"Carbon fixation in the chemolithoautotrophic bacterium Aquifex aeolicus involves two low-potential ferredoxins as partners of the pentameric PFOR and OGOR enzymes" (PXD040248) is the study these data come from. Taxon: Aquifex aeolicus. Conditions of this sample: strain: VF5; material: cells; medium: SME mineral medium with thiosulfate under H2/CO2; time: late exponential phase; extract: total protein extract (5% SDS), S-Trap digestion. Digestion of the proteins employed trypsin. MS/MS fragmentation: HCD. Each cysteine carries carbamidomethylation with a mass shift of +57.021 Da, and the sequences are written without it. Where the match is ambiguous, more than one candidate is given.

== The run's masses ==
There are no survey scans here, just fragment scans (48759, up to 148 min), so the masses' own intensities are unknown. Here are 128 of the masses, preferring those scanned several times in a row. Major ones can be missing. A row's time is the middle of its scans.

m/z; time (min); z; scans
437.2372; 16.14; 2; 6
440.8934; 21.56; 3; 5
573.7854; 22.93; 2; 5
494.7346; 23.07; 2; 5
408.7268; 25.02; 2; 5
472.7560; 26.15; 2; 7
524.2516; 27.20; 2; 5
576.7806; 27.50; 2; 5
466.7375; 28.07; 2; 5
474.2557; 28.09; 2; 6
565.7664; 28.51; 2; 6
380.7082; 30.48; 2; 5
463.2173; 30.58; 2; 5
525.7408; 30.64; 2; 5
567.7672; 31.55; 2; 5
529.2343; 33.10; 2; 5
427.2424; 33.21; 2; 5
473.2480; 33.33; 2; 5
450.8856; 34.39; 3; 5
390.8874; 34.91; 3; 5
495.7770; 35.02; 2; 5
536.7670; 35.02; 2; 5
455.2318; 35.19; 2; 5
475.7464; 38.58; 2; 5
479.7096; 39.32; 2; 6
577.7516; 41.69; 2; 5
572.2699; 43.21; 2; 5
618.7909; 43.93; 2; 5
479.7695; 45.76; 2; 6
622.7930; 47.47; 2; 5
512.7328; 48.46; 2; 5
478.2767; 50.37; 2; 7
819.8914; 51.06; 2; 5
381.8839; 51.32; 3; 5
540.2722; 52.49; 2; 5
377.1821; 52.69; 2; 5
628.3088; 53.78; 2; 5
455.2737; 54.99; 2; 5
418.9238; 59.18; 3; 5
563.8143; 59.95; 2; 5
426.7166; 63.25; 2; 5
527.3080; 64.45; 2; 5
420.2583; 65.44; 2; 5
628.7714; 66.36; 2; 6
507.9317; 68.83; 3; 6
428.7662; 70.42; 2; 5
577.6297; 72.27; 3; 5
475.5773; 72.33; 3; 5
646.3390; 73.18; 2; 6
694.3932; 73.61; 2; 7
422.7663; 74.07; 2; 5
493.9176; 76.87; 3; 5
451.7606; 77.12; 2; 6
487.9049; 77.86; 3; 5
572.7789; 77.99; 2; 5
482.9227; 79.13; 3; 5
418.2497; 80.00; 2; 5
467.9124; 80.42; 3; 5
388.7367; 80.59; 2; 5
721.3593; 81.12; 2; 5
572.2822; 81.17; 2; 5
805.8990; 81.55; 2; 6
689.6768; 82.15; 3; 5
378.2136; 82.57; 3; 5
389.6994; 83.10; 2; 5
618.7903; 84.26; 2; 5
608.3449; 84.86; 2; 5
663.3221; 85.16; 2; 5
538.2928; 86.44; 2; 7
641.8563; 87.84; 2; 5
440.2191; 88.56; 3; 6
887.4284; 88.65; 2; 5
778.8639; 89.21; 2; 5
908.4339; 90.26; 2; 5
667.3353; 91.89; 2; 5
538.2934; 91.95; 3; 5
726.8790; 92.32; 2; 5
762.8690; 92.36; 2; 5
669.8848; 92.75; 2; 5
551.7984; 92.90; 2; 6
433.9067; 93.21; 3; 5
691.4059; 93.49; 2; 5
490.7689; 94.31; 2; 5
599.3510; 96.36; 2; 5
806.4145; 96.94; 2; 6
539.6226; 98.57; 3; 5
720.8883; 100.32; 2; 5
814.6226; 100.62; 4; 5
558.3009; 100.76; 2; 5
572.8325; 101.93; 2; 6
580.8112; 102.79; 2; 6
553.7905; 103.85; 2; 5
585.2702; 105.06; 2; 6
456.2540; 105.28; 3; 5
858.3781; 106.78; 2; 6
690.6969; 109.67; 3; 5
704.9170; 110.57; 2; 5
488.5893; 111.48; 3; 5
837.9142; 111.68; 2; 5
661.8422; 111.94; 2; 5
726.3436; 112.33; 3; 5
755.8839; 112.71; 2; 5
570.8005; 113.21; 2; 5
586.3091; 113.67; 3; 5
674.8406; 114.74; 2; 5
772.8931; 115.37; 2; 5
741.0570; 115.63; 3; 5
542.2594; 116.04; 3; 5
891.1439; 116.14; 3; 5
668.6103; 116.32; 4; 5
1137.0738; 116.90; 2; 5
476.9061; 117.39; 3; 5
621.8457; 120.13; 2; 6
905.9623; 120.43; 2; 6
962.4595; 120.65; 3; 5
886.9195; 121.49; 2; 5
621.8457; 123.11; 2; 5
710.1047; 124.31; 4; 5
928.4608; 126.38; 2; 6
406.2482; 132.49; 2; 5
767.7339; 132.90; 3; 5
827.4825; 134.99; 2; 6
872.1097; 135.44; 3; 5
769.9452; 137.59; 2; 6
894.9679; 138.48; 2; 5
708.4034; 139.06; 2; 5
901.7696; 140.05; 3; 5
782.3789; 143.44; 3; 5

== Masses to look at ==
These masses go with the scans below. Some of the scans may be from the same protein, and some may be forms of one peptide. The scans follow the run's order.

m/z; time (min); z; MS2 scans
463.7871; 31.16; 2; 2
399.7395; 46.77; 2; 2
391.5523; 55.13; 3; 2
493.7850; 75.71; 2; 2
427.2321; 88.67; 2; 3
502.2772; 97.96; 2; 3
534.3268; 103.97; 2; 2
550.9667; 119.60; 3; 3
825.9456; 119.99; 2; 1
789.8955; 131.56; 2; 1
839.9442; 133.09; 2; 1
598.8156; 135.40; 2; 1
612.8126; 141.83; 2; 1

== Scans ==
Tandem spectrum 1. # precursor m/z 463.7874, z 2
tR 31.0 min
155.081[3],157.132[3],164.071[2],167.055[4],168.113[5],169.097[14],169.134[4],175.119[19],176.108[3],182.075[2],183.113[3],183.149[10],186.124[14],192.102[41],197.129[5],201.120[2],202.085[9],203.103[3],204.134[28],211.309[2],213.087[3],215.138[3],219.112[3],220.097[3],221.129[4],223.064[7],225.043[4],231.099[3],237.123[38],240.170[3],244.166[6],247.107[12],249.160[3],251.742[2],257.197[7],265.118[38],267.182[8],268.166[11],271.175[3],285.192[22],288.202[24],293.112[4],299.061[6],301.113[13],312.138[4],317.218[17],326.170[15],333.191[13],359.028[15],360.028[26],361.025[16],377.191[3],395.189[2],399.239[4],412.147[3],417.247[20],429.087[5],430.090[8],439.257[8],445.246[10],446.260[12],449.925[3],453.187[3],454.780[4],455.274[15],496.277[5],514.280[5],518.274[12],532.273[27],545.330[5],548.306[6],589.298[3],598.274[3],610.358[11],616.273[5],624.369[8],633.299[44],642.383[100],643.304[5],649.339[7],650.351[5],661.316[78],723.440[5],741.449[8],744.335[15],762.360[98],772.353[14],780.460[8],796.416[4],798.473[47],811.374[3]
Putative IDs:
  KGVPVELGK - 0.99
Source protein: Glutamate synthase small subunit gltD (gltD, O67845)
Explained peaks:
- 642.383: y6
- 798.473: y8
- 204.134: y2
- 285.192: b3
- 317.218: y3
- 455.274: parent-NH3 2+
- 326.170: int. PVE
- 169.097: b2-NH3
- 186.124: b2
- 446.260: y4
- 610.358: b6
- 268.166: b3-NH3
- 267.182: b3-H2O
- 439.257: int. PVEL
- 741.449: y7
- 780.460: b8
- 624.369: y6-H2O
- 257.197: a3
- 723.440: b7
- 168.113: b2-H2O
- 496.277: int. PVELG
- 545.330: y5
- 454.780: parent-H2O 2+
- 183.113: b4-NH3 2+
Likely co-fragmented peptide: YTEDEIR, 2+, precursor 463.22. Ions: y1 175.119, b2 265.118, y2 288.202, y3 417.247, y4 532.273, y5 661.316, y6 762.360

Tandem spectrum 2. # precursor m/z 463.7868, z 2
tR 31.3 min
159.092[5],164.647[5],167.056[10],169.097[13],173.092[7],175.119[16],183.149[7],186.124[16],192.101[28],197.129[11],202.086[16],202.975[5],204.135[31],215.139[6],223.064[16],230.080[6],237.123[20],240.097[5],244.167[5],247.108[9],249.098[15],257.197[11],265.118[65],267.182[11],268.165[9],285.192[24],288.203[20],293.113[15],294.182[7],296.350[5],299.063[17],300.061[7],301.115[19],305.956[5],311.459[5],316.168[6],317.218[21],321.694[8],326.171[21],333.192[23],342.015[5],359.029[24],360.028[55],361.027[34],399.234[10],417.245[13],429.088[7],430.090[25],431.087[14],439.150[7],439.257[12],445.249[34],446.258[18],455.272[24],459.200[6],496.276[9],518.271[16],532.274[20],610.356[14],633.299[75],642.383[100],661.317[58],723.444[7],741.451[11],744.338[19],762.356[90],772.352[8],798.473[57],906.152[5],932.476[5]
Same precursor as scan 1 and at about the same time. Recurring here: that scan's b6, b7, y2, y3, y4, y6, y7 and y8.
Putative IDs:
  KGVPVELGK - 0.99
Source protein: Glutamate synthase small subunit gltD (gltD, O67845)
Explained peaks:
- 642.383: y6
- 798.473: y8
- 204.135: y2
- 455.272: parent-NH3 2+
- 285.192: b3
- 317.218: y3
- 326.171: int. PVE
- 446.258: y4
- 186.124: b2
- 610.356: b6
- 169.097: b2-NH3
- 439.257: int. PVEL
- 257.197: a3
- 741.451: y7
- 267.182: b3-H2O
- 268.165: b3-NH3
- 496.276: int. PVELG
- 321.694: y6 2+
- 723.444: b7

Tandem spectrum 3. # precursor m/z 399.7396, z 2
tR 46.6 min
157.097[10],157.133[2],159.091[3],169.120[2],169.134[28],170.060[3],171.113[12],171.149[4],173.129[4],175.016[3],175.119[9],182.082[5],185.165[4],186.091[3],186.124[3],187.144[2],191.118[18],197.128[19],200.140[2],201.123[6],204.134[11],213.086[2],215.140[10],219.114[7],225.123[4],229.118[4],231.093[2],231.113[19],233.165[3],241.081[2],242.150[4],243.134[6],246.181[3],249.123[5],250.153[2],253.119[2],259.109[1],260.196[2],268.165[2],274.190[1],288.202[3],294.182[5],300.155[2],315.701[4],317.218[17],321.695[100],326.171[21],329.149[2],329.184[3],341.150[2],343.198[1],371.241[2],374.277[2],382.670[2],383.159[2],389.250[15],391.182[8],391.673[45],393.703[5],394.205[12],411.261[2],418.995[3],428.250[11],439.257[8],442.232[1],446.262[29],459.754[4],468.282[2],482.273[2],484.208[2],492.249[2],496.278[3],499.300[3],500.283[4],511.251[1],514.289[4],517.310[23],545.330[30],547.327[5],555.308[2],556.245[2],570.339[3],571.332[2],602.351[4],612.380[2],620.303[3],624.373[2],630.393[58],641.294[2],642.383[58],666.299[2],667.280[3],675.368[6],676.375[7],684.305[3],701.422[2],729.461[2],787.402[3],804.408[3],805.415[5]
Against scan 2, the neutral mass is about 128.09 Da lighter. The peaks in common include that scan's y2, y3, y4, y6 and y6 2+. Moved by the same mass: scan 2's b3 to 157.097 (b2 here).
Putative IDs:
  GVPVELGK - 0.99
Source protein: Glutamate synthase small subunit gltD (gltD, O67845)
Explained peaks:
- 321.695: y6 2+
- 642.383: y6
- 545.330: y5
- 446.262: y4
- 326.171: int. PVE
- 317.218: y3
- 428.250: y4-H2O
- 204.134: y2
- 157.097: b2
- 439.257: int. PVEL
- 496.278: int. PVELG
- 186.124: y2-H2O
- 300.155: int. ELG
- 624.373: y6-H2O

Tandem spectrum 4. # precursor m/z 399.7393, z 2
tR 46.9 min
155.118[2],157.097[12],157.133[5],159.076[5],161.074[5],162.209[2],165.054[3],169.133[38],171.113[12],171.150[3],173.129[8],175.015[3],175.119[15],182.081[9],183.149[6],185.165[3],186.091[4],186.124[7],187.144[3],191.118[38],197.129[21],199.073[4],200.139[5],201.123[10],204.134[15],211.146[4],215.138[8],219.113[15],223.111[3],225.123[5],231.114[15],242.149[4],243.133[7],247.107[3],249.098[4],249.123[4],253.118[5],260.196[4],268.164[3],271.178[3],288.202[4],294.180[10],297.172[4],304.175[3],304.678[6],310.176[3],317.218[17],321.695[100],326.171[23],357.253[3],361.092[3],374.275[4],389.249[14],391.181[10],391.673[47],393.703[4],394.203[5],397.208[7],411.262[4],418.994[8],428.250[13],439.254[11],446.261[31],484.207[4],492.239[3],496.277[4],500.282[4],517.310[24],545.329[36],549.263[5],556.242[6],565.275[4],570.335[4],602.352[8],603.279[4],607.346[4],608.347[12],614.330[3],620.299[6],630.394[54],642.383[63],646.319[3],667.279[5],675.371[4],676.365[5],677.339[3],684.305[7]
Same precursor as scan 3 and at about the same time. Recurring here: that scan's b2, y2, y3, y4, y5, y6 and y6 2+.
Putative IDs:
  GVPVELGK - 0.99
Source protein: Glutamate synthase small subunit gltD (gltD, O67845)
Explained peaks:
- 321.695: y6 2+
- 642.383: y6
- 545.329: y5
- 446.261: y4
- 326.171: int. PVE
- 317.218: y3
- 204.134: y2
- 428.250: y4-H2O
- 157.097: b2
- 439.254: int. PVEL
- 186.124: y2-H2O
- 496.277: int. PVELG

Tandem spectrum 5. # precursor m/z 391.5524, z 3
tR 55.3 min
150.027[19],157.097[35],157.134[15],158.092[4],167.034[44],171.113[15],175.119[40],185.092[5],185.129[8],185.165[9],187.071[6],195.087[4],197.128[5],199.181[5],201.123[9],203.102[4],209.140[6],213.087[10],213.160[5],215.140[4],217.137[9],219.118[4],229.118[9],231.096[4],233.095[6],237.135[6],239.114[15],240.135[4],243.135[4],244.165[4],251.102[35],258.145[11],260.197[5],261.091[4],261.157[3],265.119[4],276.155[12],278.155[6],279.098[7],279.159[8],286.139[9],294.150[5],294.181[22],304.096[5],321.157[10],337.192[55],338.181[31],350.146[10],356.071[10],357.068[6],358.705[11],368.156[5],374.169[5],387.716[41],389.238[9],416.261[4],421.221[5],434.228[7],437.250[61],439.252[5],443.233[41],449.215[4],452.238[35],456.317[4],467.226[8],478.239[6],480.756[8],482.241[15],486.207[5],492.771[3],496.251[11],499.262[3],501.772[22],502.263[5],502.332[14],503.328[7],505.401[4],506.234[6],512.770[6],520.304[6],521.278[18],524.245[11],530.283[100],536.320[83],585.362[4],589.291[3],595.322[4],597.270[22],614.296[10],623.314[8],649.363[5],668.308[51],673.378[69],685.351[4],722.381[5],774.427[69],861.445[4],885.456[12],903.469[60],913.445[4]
Putative IDs:
  LGVETHVVYR - 0.99
Source protein: Glutamate synthase small subunit gltD (gltD, O67845)
Explained peaks:
- 530.283: y9 2+
- 536.320: y4
- 673.378: y5
- 774.427: y6
- 437.250: y3
- 903.469: y7
- 337.192: y5 2+
- 387.716: y6 2+
- 443.233: y7-H2O 2+
- 175.119: y1
- 452.238: y7 2+
- 157.097: int. GV
- 338.181: y2
- 501.772: y8 2+
- 521.278: y9-H2O 2+
- 239.114: int. TH
- 171.113: b2
- 885.456: y7-H2O
- 350.146: int. ETH-H2O
- 213.087: int. ET-H2O
- 321.157: y2-NH3
- 286.139: int. GVE
- 229.118: int. VE
- 201.123: int. VE-CO
- 467.226: int. VETH
- 237.135: int. HV
- 209.140: int. HV-CO
- 368.156: int. ETH
- 203.102: int. ET-CO
- 231.096: int. ET
- 158.092: y1-NH3
- 492.771: y8-H2O 2+

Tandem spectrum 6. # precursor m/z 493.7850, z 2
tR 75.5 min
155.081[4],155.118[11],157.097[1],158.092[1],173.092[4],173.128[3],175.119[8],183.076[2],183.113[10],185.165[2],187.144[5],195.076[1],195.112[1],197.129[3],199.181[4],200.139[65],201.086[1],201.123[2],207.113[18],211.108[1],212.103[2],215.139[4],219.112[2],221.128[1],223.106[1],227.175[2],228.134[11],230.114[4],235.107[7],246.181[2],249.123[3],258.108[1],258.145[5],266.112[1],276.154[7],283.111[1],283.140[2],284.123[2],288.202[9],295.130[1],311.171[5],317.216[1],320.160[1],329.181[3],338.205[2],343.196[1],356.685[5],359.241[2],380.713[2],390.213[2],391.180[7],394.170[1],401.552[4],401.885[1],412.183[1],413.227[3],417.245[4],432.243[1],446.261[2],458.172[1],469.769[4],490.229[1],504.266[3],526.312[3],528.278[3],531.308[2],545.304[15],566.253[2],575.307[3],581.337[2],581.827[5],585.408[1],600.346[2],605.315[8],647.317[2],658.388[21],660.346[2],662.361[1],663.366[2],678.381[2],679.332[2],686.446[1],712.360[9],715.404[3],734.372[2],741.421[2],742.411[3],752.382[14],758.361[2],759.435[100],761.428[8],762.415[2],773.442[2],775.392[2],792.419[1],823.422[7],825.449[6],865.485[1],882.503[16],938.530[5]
Putative IDs:
  NITLQELR - 0.99
Source protein: Glutamate synthase small subunit gltD (gltD, O67845)
Explained peaks:
- 759.435: y6
- 200.139: a2
- 658.388: y5
- 545.304: y4
- 228.134: b2
- 288.202: y2
- 175.119: y1
- 187.144: int. IT-CO
- 311.171: b3-H2O
- 417.245: y3
- 215.139: int. IT
- 230.114: int. QE-CO
- 329.181: b3
- 197.129: int. IT-H2O
- 742.411: y6-NH3
- 528.278: y4-NH3
- 741.421: y6-H2O
- 158.092: y1-NH3
- 258.108: int. QE
- 343.196: int. TLQ
- 211.108: b2-NH3
Likely co-fragmented peptide: YAFTIDEK, 2+, precursor 493.75. Ions: b2 235.107, y2 276.154, y3 391.180, y4 504.266, y5 605.315, y6 752.382, y7 823.422

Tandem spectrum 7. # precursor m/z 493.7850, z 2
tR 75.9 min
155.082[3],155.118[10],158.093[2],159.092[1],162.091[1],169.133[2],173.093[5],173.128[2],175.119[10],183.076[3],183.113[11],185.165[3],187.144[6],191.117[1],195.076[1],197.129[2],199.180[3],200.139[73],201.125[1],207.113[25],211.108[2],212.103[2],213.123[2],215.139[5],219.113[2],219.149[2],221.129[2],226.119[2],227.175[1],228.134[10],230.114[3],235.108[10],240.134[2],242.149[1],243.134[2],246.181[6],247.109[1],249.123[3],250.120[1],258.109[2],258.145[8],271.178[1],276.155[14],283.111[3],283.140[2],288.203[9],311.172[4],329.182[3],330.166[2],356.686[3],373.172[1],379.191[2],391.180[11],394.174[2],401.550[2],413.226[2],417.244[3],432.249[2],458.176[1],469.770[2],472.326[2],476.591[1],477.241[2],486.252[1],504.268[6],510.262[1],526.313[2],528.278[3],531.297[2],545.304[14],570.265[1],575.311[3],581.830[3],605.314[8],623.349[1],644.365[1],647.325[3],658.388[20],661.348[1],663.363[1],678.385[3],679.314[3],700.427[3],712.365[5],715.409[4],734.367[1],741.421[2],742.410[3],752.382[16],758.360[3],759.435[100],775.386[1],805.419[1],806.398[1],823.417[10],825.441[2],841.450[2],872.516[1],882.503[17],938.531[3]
The same precursor as scan 6 and at about the same time. Shared peaks include that scan's b2, b3, y1, y2, y3, y4, y5 and y6.
Putative IDs:
  NITLQELR - 0.99
Source protein: Glutamate synthase small subunit gltD (gltD, O67845)
Explained peaks:
- 759.435: y6
- 200.139: a2
- 658.388: y5
- 545.304: y4
- 228.134: b2
- 175.119: y1
- 288.203: y2
- 187.144: int. IT-CO
- 215.139: int. IT
- 311.172: b3-H2O
- 329.182: b3
- 417.244: y3
- 742.410: y6-NH3
- 528.278: y4-NH3
- 230.114: int. QE-CO
- 197.129: int. IT-H2O
- 258.109: int. QE
- 243.134: int. EL
- 741.421: y6-H2O
- 211.108: b2-NH3
- 158.093: y1-NH3
- 271.178: y2-NH3
- 872.516: y7
- 242.149: int. LQ
Likely co-fragmented peptide: YAFTIDEK, 2+, precursor 493.75. Ions: b2 235.108, y2 276.155, y3 391.180, y4 504.268, y5 605.314, y6 752.382, y7 823.417

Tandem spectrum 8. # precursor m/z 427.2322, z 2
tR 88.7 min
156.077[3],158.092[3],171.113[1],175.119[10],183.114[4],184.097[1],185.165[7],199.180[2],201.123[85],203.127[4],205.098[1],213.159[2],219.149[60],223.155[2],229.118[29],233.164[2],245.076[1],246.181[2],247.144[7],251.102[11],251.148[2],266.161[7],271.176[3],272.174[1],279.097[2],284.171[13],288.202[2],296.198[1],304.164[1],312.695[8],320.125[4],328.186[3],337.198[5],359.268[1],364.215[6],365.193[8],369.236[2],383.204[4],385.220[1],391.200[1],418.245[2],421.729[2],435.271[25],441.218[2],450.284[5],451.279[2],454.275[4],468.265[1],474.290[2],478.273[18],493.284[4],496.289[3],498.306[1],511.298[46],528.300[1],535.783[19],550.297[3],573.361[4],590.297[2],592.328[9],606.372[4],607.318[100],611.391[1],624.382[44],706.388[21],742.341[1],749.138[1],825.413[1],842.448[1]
Putative IDs:
  FVGDFIR - 0.99
Source protein: Glutamate synthase small subunit gltD (gltD, O67845)
Explained peaks:
- 607.318: y5
- 219.149: a2
- 435.271: y3
- 706.388: y6
- 175.119: y1
- 247.144: b2
- 320.125: int. GDF
- 271.176: y2-NH3
- 550.297: y4
- 158.092: y1-NH3
- 288.202: y2
- 418.245: y3-NH3
- 590.297: y5-NH3
- 304.164: b3

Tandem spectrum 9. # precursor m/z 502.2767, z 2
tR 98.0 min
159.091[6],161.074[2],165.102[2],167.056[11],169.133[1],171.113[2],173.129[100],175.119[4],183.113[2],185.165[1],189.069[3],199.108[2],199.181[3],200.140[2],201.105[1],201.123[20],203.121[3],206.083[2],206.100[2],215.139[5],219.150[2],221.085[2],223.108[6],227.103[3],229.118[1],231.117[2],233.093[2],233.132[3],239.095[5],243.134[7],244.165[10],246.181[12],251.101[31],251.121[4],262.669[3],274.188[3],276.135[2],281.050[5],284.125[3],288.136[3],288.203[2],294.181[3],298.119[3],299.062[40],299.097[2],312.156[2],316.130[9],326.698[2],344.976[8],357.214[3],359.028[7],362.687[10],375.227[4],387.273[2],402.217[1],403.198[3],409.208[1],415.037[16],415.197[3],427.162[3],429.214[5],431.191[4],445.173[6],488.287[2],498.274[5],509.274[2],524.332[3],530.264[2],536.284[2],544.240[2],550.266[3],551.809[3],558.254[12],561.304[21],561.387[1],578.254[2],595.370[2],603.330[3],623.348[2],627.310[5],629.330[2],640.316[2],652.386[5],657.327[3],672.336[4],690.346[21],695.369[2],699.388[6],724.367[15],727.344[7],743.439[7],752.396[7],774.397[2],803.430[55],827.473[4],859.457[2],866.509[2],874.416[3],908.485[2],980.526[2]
Putative IDs:
  SIIEWEVK - 0.99
Source protein: Glutamate synthase small subunit gltD (gltD, O67845)
Explained peaks:
- 173.129: a2
- 803.430: y6
- 561.304: y4
- 690.346: y5
- 201.123: b2
- 246.181: y2
- 558.254: int. IEWE
- 159.091: imm W
- 445.173: int. EWE
- 429.214: int. IEW
- 672.336: y5-H2O
- 375.227: y3
- 415.197: int. WEV
- 357.214: y3-H2O
- 427.162: int. EWE-H2O
- 544.240: int. EWEV
- 629.330: b5
- 183.113: b2-H2O
- 402.217: y6 2+

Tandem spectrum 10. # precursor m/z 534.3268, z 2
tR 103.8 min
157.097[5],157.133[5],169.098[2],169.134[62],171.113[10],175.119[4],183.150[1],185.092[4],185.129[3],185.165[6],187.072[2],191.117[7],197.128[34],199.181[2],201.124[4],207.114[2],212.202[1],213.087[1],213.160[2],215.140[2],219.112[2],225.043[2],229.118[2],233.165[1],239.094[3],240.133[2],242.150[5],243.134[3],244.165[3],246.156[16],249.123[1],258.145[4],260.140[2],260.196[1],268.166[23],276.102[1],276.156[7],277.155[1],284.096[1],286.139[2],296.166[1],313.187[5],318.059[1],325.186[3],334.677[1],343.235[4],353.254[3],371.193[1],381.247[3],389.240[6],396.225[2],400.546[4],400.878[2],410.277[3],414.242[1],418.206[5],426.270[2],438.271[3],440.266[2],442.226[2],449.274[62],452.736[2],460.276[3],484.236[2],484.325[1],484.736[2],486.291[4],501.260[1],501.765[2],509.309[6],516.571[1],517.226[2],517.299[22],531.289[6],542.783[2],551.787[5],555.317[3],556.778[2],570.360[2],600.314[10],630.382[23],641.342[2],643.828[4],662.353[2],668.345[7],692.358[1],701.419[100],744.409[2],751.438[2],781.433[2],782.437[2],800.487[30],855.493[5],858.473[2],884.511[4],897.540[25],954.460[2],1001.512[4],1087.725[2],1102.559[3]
Putative IDs:
  GLPVAIGALEK - 0.99
Source protein: Glutamate synthase small subunit gltD (gltD, O67845)
Explained peaks:
- 701.419: y7
- 169.134: int. PV-CO
- 449.274: y9 2+
- 197.128: int. PV
- 800.487: y8
- 897.540: y9
- 630.382: y6
- 268.166: b3
- 517.299: y5
- 171.113: b2
- 276.156: y2
- 509.309: int. PVAIGA
- 389.240: y3
- 157.133: int. AI-CO
- 242.150: int. AIG
- 313.187: int. AIGA
- 258.145: y2-H2O
- 460.276: y4
- 185.129: int. AI
- 381.247: int. LPVA
- 243.134: int. LE
- 410.277: a5
- 438.271: b5
- 215.140: int. LE-CO
- 440.266: y9-H2O 2+
- 371.193: int. GALE

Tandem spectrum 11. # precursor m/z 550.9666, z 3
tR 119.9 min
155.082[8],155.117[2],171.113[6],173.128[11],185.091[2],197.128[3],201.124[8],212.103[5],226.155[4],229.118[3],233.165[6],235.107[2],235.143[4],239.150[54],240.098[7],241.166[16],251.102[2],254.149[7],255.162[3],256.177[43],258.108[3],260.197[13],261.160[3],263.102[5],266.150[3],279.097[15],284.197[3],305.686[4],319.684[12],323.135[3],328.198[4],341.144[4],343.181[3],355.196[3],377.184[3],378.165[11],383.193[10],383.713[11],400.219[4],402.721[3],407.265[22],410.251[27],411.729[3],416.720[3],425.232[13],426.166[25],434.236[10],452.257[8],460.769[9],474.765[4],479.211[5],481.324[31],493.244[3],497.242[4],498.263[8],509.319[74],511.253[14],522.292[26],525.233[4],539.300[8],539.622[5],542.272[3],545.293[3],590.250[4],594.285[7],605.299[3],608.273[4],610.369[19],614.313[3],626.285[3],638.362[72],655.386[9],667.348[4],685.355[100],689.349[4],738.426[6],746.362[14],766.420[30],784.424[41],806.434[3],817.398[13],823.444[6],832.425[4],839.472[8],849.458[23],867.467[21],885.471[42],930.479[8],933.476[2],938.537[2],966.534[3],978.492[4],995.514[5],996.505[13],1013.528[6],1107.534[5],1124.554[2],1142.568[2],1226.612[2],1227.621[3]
Putative IDs:
  VRPGVEQTVYDFIK - 0.99
Source protein: Uncharacterized protein (aq_390, O66711)
Explained peaks:
- 685.355: y5
- 509.319: b5
- 638.362: b6
- 239.150: b2-NH3
- 256.177: b2
- 885.471: y7
- 784.424: y6
- 481.324: a5
- 766.420: b7
- 410.251: b4
- 522.292: y4
- 426.166: int. YDF
- 849.458: b8-H2O
- 407.265: y3
- 867.467: b8
- 610.369: a6
- 279.097: int. YD
- 511.253: int. PGVEQ
- 260.197: y2
- 425.232: b8-H2O 2+
- 996.505: y8-NH3
- 319.684: b6 2+
- 383.713: b7 2+
- 173.128: int. TV-CO
- 378.165: int. VYD
- 434.236: b8 2+
- 383.193: int. PGVE
- 201.124: int. TV
- 498.263: y8-H2O 2+
- 155.082: int. PG
- 839.472: a8
- 240.098: int. EQ-H2O
- 254.149: int. PGV
- 738.426: a7
- 1013.528: y8
- 233.165: int. FI-CO
- 263.102: int. DF
- 479.211: int. TVYD
- 995.514: y8-H2O
- 525.233: int. VYDF
- 689.349: y12-H2O 2+
- 667.348: y5-H2O
- 474.765: b9-H2O 2+
- 966.534: b9
- 258.108: int. EQ
- 545.293: parent-NH3 3+
- 229.118: int. VE
- 255.162: b5 2+
- 1227.621: b11-H2O isotope
- 261.160: int. FI
- 343.181: y5 2+
- 1226.612: b11-H2O
- 235.107: int. DF-CO
- 938.537: a9
- 251.102: int. YD-CO
- 1124.554: y9-H2O
- 1142.568: y9

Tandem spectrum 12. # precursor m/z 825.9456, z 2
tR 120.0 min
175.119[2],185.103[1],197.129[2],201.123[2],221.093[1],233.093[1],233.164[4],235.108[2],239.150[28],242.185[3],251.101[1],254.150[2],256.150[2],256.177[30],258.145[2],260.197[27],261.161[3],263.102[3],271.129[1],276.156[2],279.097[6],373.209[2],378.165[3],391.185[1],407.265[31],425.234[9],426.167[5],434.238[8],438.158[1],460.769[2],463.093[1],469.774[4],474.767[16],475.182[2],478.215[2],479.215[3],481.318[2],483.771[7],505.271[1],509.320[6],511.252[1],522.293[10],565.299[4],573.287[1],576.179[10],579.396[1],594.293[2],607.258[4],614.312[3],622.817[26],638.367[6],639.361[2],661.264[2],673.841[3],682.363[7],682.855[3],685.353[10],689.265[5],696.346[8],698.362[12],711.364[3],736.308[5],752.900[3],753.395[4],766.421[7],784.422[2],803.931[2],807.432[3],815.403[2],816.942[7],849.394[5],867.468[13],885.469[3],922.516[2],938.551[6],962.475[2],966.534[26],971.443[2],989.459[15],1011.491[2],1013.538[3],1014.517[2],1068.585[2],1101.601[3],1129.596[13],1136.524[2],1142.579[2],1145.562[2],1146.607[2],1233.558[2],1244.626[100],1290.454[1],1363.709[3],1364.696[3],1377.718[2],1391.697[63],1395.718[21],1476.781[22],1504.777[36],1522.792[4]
Same neutral mass as scan 11, at another charge and at about the same time. Shared peaks include that scan's y2, y3, y4, y5, y6, y7, y8 and y9.
Putative IDs:
  VRPGVEQTVYDFIK - 0.99
Source protein: Uncharacterized protein (aq_390, O66711)
Explained peaks:
- 1244.626: b11
- 1391.697: b12
- 1504.777: b13
- 407.265: y3
- 256.177: b2
- 239.150: b2-NH3
- 260.197: y2
- 622.817: b11 2+
- 966.534: b9
- 1476.781: a13
- 1395.718: y12
- 474.767: b9-H2O 2+
- 867.468: b8
- 1129.596: b10
- 698.362: y12 2+
- 522.293: y4
- 685.353: y5
- 425.234: b8-H2O 2+
- 434.238: b8 2+
- 696.346: b12 2+
- 766.421: b7
- 483.771: b9 2+
- 816.942: parent-H2O 2+
- 638.367: b6
- 279.097: int. YD
- 509.320: b5
- 426.167: int. YDF
- 233.164: int. FI-CO
- 565.299: b10 2+
- 753.395: b13 2+ isotope
- 479.215: int. TVYD
- 1101.601: a10
- 885.469: y7
- 1013.538: y8
- 378.165: int. VYD
- 242.185: y2-H2O
- 752.900: b13 2+
- 261.161: int. FI
- 263.102: int. DF
- 201.123: int. TV
- 784.422: y6
- 235.108: int. DF-CO
- 1377.718: y12-H2O
- 254.150: int. PGV
- 1142.579: y9
- 511.252: int. PGVEQ
- 251.101: int. YD-CO
- 505.271: y4-NH3

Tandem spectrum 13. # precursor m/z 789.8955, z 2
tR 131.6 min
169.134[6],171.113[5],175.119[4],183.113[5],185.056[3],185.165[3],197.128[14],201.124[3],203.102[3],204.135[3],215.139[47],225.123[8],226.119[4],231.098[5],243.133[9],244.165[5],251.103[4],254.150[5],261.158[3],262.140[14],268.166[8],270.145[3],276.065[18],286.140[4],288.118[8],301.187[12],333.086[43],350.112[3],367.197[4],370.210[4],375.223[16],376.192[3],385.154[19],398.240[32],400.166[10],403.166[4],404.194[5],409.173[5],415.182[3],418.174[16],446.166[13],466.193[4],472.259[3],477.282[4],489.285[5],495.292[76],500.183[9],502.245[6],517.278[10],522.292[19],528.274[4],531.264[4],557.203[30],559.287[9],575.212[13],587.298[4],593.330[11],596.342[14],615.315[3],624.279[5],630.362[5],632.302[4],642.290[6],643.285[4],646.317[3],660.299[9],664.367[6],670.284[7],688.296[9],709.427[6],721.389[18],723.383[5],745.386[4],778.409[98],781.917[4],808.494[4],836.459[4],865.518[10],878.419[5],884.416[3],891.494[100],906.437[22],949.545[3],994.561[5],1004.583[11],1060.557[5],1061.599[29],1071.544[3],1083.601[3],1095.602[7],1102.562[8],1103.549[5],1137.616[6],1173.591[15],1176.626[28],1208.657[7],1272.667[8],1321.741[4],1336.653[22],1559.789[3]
Putative IDs:
  EICDGILGGAAFLDK - 0.99
Source protein: Uncharacterized protein (aq_390, O66711)
Explained peaks:
- 891.494: y9
- 778.409: y8
- 215.139: a2
- 333.086: int. CDG
- 557.203: b5-H2O
- 1061.599: y11
- 1176.626: y12
- 1336.653: y13
- 385.154: b3-H2O
- 522.292: y4
- 721.389: y7
- 276.065: int. CD
- 375.223: y3
- 262.140: y2
- 575.212: b5
- 1004.583: y10
- 593.330: y5
- 243.133: b2
- 500.183: b4-H2O
- 688.296: b6
- 660.299: a6
- 225.123: b2-H2O
- 670.284: b6-H2O
- 664.367: y6
- 403.166: b3
- 286.140: int. DGI
- 261.158: int. FL
Likely co-fragmented peptide: LGPAGYSPYPVAVTEGVLTPPPGK, 3+, precursor 789.76. Ions: b2 171.113, y2 204.135, b3 268.166, y3 301.187, y4 398.240, y5 495.292, b6 559.287, y6 596.342, b7 646.317, y7 709.427, y8 808.494, y9 865.518, b9 906.437, y10 994.561, y11 1095.602, b11 1102.562, b12 1173.591, b13 1272.667

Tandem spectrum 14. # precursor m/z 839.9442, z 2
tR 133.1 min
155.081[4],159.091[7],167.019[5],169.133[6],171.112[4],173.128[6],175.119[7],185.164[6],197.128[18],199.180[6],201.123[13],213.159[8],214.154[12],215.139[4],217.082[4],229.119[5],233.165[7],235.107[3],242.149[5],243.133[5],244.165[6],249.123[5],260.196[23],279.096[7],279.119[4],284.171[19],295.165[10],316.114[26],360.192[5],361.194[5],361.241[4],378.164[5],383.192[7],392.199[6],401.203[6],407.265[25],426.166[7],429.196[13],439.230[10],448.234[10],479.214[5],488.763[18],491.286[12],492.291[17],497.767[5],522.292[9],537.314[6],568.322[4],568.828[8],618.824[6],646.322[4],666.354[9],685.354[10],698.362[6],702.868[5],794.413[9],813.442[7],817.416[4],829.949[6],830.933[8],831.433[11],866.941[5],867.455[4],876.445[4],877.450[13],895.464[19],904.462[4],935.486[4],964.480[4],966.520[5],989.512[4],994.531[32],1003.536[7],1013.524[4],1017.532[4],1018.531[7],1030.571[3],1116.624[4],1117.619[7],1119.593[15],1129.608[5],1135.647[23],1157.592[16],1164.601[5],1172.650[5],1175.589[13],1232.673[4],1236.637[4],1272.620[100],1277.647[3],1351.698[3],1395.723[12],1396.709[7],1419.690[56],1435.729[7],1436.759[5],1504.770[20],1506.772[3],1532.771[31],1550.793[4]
Putative IDs:
  [+27.9949]-VRPGVEQTVYDFIK - 0.50
Source protein: Uncharacterized protein (aq_390, O66711), if the peptide is right
Explained peaks:
- 1272.620: b11
- 1419.690: b12
- 994.531: b9
- 1532.771: b13
- 407.265: y3
- 260.196: y2
- 1504.770: a13
- 284.171: b2
- 895.464: b8
- 488.763: b9-H2O 2+
- 1157.592: b10
- 201.123: int. TV
- 877.450: b8-H2O
- 1395.723: y12
- 831.433: parent-NH3 2+
- 448.234: b8 2+
- 439.230: b8-H2O 2+
- 685.354: y5
- 666.354: b6
- 794.413: b7
- 522.292: y4
- 830.933: parent-H2O 2+
- 383.192: int. PGVE
- 279.096: int. YD
- 426.166: int. YDF
- 698.362: y12 2+
- 537.314: b5
- 173.128: int. TV-CO
- 479.214: int. TVYD
- 497.767: b9 2+
- 378.164: int. VYD
- 229.119: int. VE
- 1013.524: y8
- 155.081: int. PG
- 867.455: y7-H2O

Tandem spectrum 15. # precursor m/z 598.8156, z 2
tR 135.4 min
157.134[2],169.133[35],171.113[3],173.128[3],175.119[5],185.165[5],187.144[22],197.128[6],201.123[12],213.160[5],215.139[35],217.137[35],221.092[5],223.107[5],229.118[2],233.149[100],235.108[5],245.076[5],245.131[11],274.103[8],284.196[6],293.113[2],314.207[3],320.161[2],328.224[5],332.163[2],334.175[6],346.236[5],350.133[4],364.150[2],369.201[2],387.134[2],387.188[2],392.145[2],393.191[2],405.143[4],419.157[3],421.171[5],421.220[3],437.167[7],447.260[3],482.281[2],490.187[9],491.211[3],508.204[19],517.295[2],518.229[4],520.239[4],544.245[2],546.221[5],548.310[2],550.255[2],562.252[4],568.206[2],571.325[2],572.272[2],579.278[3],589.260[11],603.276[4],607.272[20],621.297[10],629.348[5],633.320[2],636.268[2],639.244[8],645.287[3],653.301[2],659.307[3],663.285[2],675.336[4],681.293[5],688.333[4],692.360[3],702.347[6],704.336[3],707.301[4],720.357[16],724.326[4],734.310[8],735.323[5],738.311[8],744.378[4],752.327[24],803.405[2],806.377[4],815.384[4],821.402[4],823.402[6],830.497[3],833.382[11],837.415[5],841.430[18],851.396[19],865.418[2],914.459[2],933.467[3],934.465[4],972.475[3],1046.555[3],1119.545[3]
Putative IDs:
  LMSGEYAVITL - 0.99
Source protein: Uncharacterized protein (aq_390, O66711)
Explained peaks:
- 233.149: y2
- 215.139: y2-H2O
- 217.137: a2
- 752.327: b7
- 851.396: b8
- 245.131: b2
- 833.382: b8-H2O
- 734.310: b7-H2O
- 274.103: int. SGE
- 437.167: int. SGEY
- 334.175: int. YAV
- 823.402: a8
- 284.196: int. AVI
- 681.293: b6
- 328.224: y3-H2O
- 346.236: y3
- 421.171: int. GEYA
- 405.143: int. MSGE
- 518.229: b5
- 350.133: int. GEY
- 314.207: int. VIT
- 447.260: int. YAVI
- 364.150: int. EYA
- 332.163: b3
- 663.285: b6-H2O

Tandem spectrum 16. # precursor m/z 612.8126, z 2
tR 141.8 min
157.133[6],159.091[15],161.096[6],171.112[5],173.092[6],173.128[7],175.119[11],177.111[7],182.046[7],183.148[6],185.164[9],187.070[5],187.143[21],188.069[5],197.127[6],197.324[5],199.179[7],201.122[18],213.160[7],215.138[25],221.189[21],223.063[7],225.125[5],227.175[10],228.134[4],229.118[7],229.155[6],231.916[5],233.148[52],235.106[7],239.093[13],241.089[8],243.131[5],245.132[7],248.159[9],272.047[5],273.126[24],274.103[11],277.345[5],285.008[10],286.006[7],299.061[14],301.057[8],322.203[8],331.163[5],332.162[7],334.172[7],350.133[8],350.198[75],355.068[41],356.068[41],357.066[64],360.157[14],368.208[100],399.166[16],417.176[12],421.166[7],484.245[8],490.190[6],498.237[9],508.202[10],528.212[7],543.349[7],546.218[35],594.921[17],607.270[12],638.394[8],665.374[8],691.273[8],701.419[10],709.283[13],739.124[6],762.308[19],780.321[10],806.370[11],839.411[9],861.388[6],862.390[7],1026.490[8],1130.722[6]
Relative to scan 15, this peptide measures about 27.99 Da heavier. The peaks in common include that scan's y2. Shifted by that mass: that scan's b2 to 273.126, b3 to 360.157, b5 to 546.218, b6 to 709.283, b7 to 780.321.
Putative IDs:
  [+27.9949]-LMSGEYAVITL - 0.85
Source protein: Uncharacterized protein (aq_390, O66711)
Explained peaks:
- 233.148: y2
- 546.218: b5
- 215.138: y2-H2O
- 273.126: b2
- 762.308: b7-H2O
- 399.166: b4-H2O
- 360.157: b3
- 709.283: b6
- 417.176: b4
- 274.103: int. SGE
- 780.321: b7
- 350.133: int. GEY
- 691.273: b6-H2O
- 334.172: int. YAV
- 245.132: a2
- 332.162: a3
- 528.212: b5-H2O

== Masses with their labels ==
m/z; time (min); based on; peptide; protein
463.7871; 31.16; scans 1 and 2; KGVPVELGK; gltD
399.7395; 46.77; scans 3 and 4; GVPVELGK; gltD
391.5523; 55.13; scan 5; LGVETHVVYR; gltD
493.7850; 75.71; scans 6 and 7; NITLQELR; gltD
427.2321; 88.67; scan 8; FVGDFIR; gltD
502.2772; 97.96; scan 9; SIIEWEVK; gltD
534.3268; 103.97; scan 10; GLPVAIGALEK; gltD
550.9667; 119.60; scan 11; VRPGVEQTVYDFIK; Uncharacterized protein (O66711)
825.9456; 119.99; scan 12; VRPGVEQTVYDFIK; Uncharacterized protein (O66711)
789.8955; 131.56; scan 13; EICDGILGGAAFLDK; Uncharacterized protein (O66711)
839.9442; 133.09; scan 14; [+27.9949]-VRPGVEQTVYDFIK (only a guess); Uncharacterized protein (O66711), if the peptide is right
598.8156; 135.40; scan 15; LMSGEYAVITL; Uncharacterized protein (O66711)
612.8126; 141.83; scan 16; [+27.9949]-LMSGEYAVITL; Uncharacterized protein (O66711)

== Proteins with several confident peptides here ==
- Scans 1, 2, 3, 4, 5, 6, 7, 8, 9 and 10: 7 peptides of Glutamate synthase small subunit gltD (gltD, O67845). These scans cover residues 121-138, 204-211, 229-236, 284-292 and 313-322 of its 476 residues.
- Scans 11, 12, 13, 15 and 16: 3 peptides of Uncharacterized protein (aq_390, O66711). These scans cover residues 73-86 and 116-141 of its 141 residues. Scan 14 may belong here too.